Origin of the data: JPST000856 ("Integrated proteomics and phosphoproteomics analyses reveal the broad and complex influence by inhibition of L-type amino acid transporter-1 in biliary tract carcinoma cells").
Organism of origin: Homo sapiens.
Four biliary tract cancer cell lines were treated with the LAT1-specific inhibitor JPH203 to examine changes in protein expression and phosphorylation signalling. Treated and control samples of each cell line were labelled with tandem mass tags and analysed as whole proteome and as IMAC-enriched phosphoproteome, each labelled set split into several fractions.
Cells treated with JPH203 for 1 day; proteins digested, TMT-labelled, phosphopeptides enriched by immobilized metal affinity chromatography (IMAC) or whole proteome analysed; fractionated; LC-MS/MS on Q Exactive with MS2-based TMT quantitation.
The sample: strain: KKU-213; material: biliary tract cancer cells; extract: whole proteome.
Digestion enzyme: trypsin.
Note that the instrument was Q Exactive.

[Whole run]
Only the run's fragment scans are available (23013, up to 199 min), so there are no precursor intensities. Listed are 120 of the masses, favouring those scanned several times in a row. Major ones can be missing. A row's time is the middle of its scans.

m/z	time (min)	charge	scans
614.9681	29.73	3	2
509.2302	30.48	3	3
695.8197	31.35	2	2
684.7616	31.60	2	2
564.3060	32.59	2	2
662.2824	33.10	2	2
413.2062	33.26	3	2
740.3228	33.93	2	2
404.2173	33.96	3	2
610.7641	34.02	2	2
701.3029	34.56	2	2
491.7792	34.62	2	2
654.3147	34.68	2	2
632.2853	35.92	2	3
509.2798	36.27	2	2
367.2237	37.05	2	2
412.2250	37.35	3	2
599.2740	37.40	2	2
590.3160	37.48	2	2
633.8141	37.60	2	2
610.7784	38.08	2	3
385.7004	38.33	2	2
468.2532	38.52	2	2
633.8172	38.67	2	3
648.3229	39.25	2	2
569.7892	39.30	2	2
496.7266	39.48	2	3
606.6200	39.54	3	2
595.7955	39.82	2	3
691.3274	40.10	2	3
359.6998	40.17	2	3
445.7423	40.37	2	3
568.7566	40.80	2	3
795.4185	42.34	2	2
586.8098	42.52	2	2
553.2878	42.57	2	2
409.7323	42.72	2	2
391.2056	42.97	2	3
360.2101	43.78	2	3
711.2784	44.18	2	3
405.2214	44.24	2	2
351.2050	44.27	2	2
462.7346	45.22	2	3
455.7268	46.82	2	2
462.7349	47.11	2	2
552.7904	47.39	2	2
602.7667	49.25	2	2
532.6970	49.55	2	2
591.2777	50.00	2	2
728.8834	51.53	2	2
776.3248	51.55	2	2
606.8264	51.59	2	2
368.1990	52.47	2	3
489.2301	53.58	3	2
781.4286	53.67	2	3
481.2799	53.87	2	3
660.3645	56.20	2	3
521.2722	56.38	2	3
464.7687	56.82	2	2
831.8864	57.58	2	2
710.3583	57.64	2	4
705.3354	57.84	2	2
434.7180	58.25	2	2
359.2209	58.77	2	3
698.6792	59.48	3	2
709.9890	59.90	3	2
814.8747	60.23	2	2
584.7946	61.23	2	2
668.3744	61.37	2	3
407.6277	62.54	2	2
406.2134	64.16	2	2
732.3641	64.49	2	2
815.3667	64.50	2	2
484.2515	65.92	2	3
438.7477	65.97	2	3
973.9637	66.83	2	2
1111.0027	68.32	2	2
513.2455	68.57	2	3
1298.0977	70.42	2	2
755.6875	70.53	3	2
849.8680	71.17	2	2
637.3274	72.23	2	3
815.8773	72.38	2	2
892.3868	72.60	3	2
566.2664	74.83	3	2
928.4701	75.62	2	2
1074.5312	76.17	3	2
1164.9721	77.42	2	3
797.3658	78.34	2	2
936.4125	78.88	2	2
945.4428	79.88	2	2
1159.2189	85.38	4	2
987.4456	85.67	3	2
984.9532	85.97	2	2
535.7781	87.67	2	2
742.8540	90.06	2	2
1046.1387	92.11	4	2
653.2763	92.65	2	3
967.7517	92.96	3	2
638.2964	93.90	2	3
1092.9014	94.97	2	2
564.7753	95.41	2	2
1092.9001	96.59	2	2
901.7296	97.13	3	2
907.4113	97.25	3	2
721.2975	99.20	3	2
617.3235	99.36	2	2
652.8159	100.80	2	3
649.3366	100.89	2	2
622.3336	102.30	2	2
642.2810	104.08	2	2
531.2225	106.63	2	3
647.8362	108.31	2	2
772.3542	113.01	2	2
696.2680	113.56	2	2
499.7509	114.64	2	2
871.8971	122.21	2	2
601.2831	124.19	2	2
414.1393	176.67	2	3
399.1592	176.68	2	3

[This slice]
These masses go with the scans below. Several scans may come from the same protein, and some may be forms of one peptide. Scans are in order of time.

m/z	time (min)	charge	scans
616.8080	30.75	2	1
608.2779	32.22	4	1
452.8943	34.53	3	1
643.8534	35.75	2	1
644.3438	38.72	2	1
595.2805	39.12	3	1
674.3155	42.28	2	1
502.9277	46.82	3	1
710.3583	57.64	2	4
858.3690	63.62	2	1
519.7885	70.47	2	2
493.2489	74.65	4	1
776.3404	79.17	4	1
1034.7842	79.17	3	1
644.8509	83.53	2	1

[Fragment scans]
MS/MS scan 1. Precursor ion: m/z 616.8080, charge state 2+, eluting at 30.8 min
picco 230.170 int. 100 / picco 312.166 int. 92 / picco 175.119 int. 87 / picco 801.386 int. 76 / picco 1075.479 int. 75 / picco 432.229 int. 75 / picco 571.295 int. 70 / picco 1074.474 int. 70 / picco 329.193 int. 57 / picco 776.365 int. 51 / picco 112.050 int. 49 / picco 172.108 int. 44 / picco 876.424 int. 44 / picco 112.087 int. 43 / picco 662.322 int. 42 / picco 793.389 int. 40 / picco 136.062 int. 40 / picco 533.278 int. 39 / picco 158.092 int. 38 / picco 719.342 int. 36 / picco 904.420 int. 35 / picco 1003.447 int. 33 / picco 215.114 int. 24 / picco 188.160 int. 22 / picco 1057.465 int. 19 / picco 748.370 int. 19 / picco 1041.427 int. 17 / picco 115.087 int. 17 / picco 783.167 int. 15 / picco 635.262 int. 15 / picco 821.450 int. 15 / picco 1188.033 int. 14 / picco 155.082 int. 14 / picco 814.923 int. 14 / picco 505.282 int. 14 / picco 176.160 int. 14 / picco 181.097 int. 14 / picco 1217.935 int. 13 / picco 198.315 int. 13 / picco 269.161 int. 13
Possible peptides:
1. (tmt)-SDTEGGQPGR, probability 99%
Annotation:
cleaved tag: 230.170
y3-NH3: 312.166
y1: 175.119
y8: 801.386
b2: 432.229
y6: 571.295
y3: 329.193
b6: 776.365
a7: 876.424
imm R-NH3: 112.087
b4: 662.322
b3: 533.278
y1-NH3: 158.092
b5: 719.342
b7: 904.420
y2-NH3: 215.114
a6: 748.370
internal PG: 155.082
a3: 505.282

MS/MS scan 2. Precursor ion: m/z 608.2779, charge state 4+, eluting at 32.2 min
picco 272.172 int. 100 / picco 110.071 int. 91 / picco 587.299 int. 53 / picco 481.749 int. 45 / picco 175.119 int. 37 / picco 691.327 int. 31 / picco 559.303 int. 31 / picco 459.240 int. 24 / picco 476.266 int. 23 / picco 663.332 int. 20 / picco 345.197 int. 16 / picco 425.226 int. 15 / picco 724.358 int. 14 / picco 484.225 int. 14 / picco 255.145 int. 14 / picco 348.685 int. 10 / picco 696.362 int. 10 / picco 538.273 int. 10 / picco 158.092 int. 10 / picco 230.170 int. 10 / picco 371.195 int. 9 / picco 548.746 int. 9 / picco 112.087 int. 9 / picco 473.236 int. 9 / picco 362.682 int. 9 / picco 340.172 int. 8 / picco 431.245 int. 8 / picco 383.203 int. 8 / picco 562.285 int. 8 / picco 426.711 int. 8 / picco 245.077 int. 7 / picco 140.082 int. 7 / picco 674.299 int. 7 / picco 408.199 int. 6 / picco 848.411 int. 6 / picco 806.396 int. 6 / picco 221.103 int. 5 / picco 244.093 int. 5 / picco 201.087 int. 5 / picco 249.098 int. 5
Possible peptides:
1. (tmt)-DNQHQDEAEGDPGNRHEPR, probability 99%
Annotation:
y2: 272.172
imm H: 110.071
b3: 587.299
y8²⁺: 481.749
y1: 175.119
internal PGNRHE: 691.327
a3: 559.303
b2: 459.240
b1: 345.197
internal PGNR: 425.226
b4: 724.358
b6²⁺: 484.225
y2-NH3: 255.145
a4: 696.362
y4: 538.273
y1-NH3: 158.092
cleaved tag: 230.170
b7²⁺: 548.746
imm R-NH3: 112.087
y8-NH3²⁺: 473.236
b4²⁺: 362.682
a2: 431.245
y3-H2O: 383.203
internal PGNRH: 562.285
b5²⁺: 426.711
internal DE: 245.077
y7-NH3: 848.411
internal QD: 244.093
internal EA: 201.087

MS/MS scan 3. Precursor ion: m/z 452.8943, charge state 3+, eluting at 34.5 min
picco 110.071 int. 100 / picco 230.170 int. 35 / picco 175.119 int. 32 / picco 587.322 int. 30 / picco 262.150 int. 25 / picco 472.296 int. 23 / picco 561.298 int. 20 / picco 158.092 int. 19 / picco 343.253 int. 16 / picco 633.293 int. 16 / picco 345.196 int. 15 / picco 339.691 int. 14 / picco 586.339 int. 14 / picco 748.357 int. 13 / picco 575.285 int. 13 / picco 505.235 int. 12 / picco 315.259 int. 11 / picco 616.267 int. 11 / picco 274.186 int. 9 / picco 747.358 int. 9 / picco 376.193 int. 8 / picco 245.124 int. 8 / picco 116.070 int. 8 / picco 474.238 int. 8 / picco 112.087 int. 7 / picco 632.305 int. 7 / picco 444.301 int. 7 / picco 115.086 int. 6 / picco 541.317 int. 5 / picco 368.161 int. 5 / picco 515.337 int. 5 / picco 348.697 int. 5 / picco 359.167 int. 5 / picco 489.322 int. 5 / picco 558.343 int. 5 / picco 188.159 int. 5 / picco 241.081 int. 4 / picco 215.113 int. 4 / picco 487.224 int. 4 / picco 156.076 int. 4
Possible peptides:
1. (tmt)-LEN(deam)HQENSR, probability 95%
Annotation:
imm H: 110.071
cleaved tag: 230.170
y1: 175.119
b3: 587.322
y2: 262.150
b2: 472.296
y1-NH3: 158.092
b1: 343.253
y5: 633.293
y4: 505.235
a1: 315.259
y5-NH3: 616.267
y3: 376.193
y2-NH3: 245.124
imm R-NH3: 112.087
a2: 444.301
y3-NH3: 359.167
y4-H2O: 487.224

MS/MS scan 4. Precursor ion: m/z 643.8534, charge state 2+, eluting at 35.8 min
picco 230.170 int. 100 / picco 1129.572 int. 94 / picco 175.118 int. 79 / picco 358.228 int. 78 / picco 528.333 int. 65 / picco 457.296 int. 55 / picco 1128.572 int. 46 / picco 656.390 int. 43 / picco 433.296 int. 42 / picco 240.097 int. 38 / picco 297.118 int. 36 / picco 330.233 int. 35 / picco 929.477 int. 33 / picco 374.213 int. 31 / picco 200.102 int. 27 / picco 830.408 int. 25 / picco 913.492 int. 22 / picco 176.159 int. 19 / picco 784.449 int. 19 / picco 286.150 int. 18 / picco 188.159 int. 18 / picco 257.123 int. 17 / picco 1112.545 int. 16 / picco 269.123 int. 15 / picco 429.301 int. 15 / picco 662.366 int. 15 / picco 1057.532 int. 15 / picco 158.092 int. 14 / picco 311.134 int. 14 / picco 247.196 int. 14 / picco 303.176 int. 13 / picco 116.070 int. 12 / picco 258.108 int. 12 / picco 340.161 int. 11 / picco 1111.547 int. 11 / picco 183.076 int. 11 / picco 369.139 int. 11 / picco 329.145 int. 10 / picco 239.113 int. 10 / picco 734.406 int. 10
Possible peptides:
1. (tmt)-QVAQQEAQR, probability 99%
Annotation:
cleaved tag: 230.170
y1: 175.118
b1: 358.228
b3: 528.333
b2: 457.296
b4: 656.390
internal QE-H2O: 240.097
a1: 330.233
y8: 929.477
y3: 374.213
internal AQ: 200.102
y7: 830.408
b6: 913.492
b5: 784.449
y2-NH3: 286.150
internal QQ: 257.123
a2: 429.301
y1-NH3: 158.092
internal QEA-H2O: 311.134
y2: 303.176
internal QE: 258.108
internal QEA: 329.145

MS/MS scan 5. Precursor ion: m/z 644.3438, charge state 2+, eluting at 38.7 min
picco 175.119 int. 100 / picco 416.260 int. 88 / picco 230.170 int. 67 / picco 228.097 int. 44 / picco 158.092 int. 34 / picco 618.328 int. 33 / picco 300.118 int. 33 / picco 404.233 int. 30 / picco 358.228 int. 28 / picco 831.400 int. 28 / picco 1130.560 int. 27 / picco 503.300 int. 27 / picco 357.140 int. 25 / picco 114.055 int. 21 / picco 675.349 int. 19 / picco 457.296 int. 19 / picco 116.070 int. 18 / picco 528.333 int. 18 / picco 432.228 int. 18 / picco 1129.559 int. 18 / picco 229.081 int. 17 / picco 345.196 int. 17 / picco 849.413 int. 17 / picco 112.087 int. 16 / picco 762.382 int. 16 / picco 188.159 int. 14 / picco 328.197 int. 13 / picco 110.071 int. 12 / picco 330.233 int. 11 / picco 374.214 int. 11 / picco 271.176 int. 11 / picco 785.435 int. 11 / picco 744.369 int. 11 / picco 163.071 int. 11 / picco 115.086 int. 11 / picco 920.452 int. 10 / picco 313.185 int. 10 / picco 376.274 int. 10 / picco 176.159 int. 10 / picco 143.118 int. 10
Possible peptides:
1. (tmt)-QVAQQ(deam)EAQR, probability 40%
2. (tmt)-QVAQQEAER, probability 35%
3. (tmt)-QVAQ(deam)QEAQR, probability 20%
Annotation (first sequence):
y1: 175.119
cleaved tag: 230.170
y1-NH3: 158.092
b1: 358.228
y7: 831.400
b2: 457.296
b3: 528.333
imm R-NH3: 112.087
a1: 330.233
y3: 374.214
b5: 785.435

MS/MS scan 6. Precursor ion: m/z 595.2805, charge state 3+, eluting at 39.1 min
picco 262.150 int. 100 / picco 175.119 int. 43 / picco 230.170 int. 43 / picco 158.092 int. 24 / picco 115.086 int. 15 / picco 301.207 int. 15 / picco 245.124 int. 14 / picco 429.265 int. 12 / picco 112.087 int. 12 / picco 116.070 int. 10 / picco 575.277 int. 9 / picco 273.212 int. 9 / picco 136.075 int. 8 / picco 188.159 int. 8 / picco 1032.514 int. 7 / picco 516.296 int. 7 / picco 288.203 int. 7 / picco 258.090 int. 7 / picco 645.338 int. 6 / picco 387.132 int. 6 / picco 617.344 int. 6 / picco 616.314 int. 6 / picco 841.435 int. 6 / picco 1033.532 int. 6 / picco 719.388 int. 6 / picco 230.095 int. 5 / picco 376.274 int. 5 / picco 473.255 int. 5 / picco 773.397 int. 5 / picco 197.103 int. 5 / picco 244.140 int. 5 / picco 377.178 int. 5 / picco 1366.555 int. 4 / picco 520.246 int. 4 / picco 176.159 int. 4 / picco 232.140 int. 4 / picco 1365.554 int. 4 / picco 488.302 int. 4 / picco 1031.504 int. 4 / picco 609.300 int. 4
Possible peptides:
1. (tmt)-AQSEGRPC(cam)EYN(deam)SR, probability 99%
Annotation:
y2: 262.150
y1: 175.119
cleaved tag: 230.170
y1-NH3: 158.092
b1: 301.207
y2-NH3: 245.124
b2: 429.265
imm R-NH3: 112.087
a1: 273.212
imm Y: 136.075
b3: 516.296
internal PC(cam): 258.090
b4: 645.338
internal PC(cam)E: 387.132
a4: 617.344
b6-NH3: 841.435
internal PC(cam)-CO: 230.095
y2-H2O: 244.140
y3: 377.178
a3: 488.302

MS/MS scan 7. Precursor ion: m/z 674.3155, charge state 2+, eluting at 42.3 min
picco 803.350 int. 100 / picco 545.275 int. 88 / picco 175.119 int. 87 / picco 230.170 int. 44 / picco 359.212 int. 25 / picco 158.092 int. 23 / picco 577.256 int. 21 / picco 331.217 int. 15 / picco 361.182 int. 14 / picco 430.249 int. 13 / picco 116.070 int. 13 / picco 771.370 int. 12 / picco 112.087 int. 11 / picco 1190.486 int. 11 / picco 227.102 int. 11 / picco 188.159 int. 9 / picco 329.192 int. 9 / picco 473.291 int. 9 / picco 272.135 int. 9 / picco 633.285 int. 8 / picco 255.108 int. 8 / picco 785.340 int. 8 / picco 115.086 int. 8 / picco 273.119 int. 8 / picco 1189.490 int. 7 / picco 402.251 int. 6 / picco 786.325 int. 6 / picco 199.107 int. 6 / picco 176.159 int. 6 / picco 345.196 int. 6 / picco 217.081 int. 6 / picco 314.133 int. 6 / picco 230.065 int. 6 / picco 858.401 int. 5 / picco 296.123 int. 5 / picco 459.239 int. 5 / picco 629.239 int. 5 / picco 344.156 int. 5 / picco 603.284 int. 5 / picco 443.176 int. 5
Possible peptides:
1. (tmt)-EADPESEADR, probability 99%
Annotation:
y7: 803.350
b3: 545.275
y1: 175.119
cleaved tag: 230.170
b1: 359.212
y1-NH3: 158.092
y5: 577.256
a1: 331.217
y3: 361.182
b2: 430.249
b5: 771.370
imm R-NH3: 112.087
internal PE: 227.102
y2-H2O: 272.135
y7-H2O: 785.340
y2-NH3: 273.119
a2: 402.251
y7-NH3: 786.325
internal PE-CO: 199.107
internal ES: 217.081
internal PES: 314.133
b6: 858.401
internal PES-H2O: 296.123
internal PESEAD: 629.239
y3-NH3: 344.156
internal PESE: 443.176

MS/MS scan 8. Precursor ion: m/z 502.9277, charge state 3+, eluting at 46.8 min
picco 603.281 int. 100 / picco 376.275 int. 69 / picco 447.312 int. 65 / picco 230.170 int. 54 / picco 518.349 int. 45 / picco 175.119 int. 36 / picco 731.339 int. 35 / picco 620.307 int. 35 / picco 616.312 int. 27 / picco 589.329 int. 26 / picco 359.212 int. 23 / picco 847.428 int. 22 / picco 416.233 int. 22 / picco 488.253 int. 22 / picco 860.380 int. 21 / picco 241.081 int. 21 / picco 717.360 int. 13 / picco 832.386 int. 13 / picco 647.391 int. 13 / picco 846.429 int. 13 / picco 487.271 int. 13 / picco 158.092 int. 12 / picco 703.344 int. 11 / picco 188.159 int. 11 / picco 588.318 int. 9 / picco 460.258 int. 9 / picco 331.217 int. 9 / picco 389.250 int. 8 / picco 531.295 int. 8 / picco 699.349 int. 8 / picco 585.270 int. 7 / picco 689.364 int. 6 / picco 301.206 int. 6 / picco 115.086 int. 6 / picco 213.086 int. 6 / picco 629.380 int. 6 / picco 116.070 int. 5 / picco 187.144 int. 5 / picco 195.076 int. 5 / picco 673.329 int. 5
Possible peptides:
1. (tmt)-EEDQEEAAK(tmt), probability 99%
Annotation:
b3: 603.281
y1: 376.275
y2: 447.312
cleaved tag: 230.170
y3: 518.349
b4: 731.339
b1: 359.212
b2: 488.253
b5: 860.380
a5: 832.386
y4: 647.391
a4: 703.344
a2: 460.258
a1: 331.217
b3-H2O: 585.270
y4-H2O: 629.380
Probably mixed in: (tmt)-ADAETLR, 2+, precursor 502.78. Ions: y1 175.119, y3 389.250, b2 416.233, b3 487.271, y5 589.329, b4 616.312, b5 717.360

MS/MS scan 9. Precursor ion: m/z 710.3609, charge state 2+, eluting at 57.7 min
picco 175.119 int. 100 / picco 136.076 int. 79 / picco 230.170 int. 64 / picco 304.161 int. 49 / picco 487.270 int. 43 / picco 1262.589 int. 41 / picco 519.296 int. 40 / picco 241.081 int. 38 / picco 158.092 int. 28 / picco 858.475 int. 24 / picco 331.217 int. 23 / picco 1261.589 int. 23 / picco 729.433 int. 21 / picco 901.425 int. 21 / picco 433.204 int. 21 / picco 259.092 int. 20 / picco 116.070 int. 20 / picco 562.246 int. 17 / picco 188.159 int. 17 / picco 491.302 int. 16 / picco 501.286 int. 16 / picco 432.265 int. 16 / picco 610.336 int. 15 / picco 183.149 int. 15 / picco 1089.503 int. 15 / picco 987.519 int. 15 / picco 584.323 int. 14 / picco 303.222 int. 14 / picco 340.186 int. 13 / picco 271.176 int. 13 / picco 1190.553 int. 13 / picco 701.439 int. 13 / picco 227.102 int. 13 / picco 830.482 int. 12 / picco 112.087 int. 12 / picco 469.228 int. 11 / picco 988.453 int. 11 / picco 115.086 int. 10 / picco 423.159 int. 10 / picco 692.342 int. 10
Possible peptides:
1. (tmt)-TTSPLEEEER, probability 99%
Annotation:
y1: 175.119
cleaved tag: 230.170
y2: 304.161
b3: 519.296
internal EE-H2O: 241.081
y1-NH3: 158.092
b6: 858.475
b1: 331.217
b5: 729.433
y7: 901.425
y3: 433.204
internal EE: 259.092
y4: 562.246
a3: 491.302
b3-H2O: 501.286
b2: 432.265
y9: 1089.503
b7: 987.519
a1: 303.222
internal PLE: 340.186
a5: 701.439
a6: 830.482
imm R-NH3: 112.087
internal PLEE: 469.228
y8: 988.453

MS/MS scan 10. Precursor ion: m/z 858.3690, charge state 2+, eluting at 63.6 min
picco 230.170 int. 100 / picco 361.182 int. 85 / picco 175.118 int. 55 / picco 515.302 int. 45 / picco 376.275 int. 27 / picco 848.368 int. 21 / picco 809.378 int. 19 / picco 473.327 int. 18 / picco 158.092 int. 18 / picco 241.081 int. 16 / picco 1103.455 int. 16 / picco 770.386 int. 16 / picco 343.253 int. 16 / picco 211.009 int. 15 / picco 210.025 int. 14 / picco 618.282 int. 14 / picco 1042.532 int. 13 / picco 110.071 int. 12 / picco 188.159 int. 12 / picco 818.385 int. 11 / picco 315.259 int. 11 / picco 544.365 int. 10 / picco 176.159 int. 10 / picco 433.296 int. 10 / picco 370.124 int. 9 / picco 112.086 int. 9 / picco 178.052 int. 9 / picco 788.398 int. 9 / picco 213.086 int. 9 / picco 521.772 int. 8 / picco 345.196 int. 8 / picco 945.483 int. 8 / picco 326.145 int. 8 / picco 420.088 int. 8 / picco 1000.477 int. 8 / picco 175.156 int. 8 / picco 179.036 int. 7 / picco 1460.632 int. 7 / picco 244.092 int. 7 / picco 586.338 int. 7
Possible peptides:
1. (tmt)-LGDAS(ph)DTEAADGER, probability 90%
2. (tmt)-LGDASDT(ph)EAADGER, probability 5%
Annotation (first sequence):
cleaved tag: 230.170
y3: 361.182
y1: 175.118
b3: 515.302
y8: 848.368
precursor-H3PO4²⁺: 809.378
y1-NH3: 158.092
y11-H3PO4: 1103.455
b6-H3PO4: 770.386
b1: 343.253
y6: 618.282
a1: 315.259
imm R-NH3: 112.086
b8-H3PO4: 1000.477
internal GDA: 244.092
b4: 586.338

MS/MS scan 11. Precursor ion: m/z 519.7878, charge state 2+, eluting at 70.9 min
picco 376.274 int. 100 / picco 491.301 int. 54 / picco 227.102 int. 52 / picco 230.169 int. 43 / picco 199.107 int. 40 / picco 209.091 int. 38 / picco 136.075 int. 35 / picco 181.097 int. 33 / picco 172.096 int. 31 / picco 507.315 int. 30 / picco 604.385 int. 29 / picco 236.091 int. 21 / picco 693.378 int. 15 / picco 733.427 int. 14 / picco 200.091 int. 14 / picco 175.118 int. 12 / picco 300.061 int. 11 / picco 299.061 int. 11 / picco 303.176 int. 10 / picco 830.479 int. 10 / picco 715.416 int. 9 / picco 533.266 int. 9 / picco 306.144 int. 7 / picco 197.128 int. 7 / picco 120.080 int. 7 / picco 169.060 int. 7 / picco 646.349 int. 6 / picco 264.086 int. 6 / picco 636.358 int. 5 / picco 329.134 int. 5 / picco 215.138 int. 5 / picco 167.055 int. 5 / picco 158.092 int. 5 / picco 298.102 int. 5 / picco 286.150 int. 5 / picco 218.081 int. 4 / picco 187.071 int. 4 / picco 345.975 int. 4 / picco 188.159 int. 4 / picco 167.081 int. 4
Possible peptides: unknown

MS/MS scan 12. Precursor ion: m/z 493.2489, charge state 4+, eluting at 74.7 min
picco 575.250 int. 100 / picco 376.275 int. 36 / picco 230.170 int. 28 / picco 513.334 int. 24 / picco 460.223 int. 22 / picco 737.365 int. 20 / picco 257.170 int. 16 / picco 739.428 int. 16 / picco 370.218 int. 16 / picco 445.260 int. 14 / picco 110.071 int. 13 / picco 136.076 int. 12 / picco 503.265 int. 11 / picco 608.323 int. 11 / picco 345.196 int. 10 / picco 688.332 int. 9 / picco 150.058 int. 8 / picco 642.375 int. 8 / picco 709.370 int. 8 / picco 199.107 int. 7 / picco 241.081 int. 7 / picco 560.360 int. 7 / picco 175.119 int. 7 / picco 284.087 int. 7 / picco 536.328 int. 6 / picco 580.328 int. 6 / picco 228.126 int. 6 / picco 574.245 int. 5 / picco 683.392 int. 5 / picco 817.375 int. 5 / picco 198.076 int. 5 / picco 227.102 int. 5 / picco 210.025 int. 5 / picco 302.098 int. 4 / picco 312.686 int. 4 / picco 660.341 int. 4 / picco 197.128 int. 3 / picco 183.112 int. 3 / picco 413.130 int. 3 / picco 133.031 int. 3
Possible peptides:
1. (tmt)-DDDIEEGDLPEHK(tmt), probability 99%
Annotation:
b3: 575.250
y1: 376.275
cleaved tag: 230.170
y2: 513.334
b2: 460.223
y2²⁺: 257.170
y4: 739.428
y4²⁺: 370.218
imm H: 110.071
b1: 345.196
b4: 688.332
y3: 642.375
internal PE-CO: 199.107
internal EGD-H2O: 284.087
b5: 817.375
internal PE: 227.102
internal EGD: 302.098
y3-H2O²⁺: 312.686
a4: 660.341

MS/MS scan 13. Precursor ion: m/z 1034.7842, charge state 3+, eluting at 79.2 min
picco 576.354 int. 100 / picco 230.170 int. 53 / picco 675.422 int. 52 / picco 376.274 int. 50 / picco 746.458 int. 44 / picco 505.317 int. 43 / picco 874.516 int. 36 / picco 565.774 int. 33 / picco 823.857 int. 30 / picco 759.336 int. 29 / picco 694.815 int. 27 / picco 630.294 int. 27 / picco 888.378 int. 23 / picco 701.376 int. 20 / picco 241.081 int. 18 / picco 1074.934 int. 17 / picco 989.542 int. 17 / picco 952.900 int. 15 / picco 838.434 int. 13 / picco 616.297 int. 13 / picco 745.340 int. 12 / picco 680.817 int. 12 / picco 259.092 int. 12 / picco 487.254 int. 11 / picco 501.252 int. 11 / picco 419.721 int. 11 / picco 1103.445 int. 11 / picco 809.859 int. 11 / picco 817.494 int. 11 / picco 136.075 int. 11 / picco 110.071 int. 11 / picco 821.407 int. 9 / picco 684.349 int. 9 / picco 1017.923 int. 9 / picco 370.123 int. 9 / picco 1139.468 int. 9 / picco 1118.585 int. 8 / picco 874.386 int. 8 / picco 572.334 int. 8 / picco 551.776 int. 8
Possible peptides:
1. (tmt)-GREEHY(ph)EEEEEEEEDGAAVAEK(tmt), probability 99%
Annotation:
y3: 576.354
cleaved tag: 230.170
y4: 675.422
y1: 376.274
y5: 746.458
y2: 505.317
y7: 874.516
b4: 701.376
internal EE-H2O: 241.081
y8: 989.542
b5: 838.434
internal EE: 259.092
b5²⁺: 419.721
y6: 817.494
imm Y: 136.075
imm H: 110.071
b5-NH3: 821.407
b4-NH3: 684.349
y9: 1118.585
b3: 572.334

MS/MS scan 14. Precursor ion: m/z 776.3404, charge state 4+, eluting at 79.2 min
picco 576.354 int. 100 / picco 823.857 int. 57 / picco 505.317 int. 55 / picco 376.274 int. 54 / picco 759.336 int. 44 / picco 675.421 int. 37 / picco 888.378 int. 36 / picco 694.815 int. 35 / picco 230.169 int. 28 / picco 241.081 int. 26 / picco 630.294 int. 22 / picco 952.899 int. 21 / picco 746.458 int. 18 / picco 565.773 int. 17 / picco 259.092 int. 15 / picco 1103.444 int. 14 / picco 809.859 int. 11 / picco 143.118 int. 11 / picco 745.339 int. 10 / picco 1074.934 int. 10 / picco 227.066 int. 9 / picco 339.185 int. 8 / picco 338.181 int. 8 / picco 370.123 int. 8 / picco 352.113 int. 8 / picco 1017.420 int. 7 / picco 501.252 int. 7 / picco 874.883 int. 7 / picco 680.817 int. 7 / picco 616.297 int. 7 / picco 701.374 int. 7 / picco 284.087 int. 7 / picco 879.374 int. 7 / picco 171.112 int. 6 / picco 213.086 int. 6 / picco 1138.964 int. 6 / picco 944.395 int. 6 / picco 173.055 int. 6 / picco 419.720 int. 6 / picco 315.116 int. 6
Same neutral mass as scan 13, in a different charge state and at about the same time. Recurring here: that scan's b4, b5²⁺, y1, y2, y3, y4 and y5.
Possible peptides:
1. (tmt)-GREEHY(ph)EEEEEEEEDGAAVAEK(tmt), probability 90%
Annotation:
y3: 576.354
y2: 505.317
y1: 376.274
y4: 675.421
cleaved tag: 230.169
y5: 746.458
b4: 701.374
b5²⁺: 419.720

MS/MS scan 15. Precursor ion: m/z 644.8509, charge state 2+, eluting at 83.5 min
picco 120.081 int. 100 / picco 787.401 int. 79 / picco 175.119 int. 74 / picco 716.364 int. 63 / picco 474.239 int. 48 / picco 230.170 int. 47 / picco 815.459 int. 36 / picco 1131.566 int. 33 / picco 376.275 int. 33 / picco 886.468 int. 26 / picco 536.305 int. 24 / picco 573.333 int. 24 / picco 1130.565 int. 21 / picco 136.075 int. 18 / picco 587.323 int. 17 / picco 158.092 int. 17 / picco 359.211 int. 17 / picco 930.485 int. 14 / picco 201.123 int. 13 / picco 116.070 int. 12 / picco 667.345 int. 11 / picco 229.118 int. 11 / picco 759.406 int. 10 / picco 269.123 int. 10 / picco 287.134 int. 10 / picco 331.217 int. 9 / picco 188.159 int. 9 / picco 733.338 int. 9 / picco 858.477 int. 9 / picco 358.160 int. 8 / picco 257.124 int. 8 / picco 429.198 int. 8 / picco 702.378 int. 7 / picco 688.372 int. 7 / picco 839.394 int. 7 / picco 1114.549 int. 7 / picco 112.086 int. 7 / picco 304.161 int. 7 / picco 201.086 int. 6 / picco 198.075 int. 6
Possible peptides:
1. (tmt)-EDLEAVVER, probability 99%
Annotation:
b5: 787.401
y1: 175.119
b4: 716.364
b2: 474.239
cleaved tag: 230.170
y7: 815.459
b6: 886.468
y5: 573.333
b3: 587.323
y1-NH3: 158.092
b1: 359.211
y8: 930.485
internal DL-CO: 201.123
internal DL: 229.118
a5: 759.406
y2-NH3: 287.134
a1: 331.217
a6: 858.477
internal DLE: 358.160
internal DLEA: 429.198
y6: 702.378
a4: 688.372
imm R-NH3: 112.086
y2: 304.161
internal EA: 201.086

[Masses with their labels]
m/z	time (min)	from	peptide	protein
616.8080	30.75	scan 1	(tmt)-SDTEGGQPGR	ACIN1
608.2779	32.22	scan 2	(tmt)-DNQHQDEAEGDPGNRHEPR	GOLIM4
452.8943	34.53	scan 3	(tmt)-LEN(deam)HQENSR	LYAR
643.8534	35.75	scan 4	(tmt)-QVAQQEAQR	PHB2
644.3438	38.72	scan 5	(tmt)-QVAQQ(deam)EAQR (only a guess)	PHB2, if the peptide is right
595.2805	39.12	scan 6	(tmt)-AQSEGRPC(cam)EYN(deam)SR	CCN1
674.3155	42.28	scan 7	(tmt)-EADPESEADR	GOLIM4
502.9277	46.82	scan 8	(tmt)-EEDQEEAAK(tmt)	RRS1
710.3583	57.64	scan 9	(tmt)-TTSPLEEEER	ACIN1
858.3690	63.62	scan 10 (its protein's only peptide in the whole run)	(tmt)-LGDAS(ph)DTEAADGER (site uncertain)	CEP170B (rests on one peptide)
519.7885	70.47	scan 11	no label	-
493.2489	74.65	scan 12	(tmt)-DDDIEEGDLPEHK(tmt)	MESD
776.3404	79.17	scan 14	(tmt)-GREEHY(ph)EEEEEEEEDGAAVAEK(tmt)	GOLIM4
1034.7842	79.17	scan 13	(tmt)-GREEHY(ph)EEEEEEEEDGAAVAEK(tmt)	GOLIM4
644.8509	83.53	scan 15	(tmt)-EDLEAVVER	TNFAIP2

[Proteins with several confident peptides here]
- Scans 1 and 9: 2 peptides of Apoptotic chromatin condensation inducer in the nucleus (ACIN1, Q9UKV3). These scans cover residues 363-372 and 838-847 of its 1341 residues.
- Scans 2, 7, 13 and 14: 3 peptides of Golgi integral membrane protein 4 (GOLIM4, O00461). These scans cover residues 509-527, 533-542 and 668-689 of its 696 residues.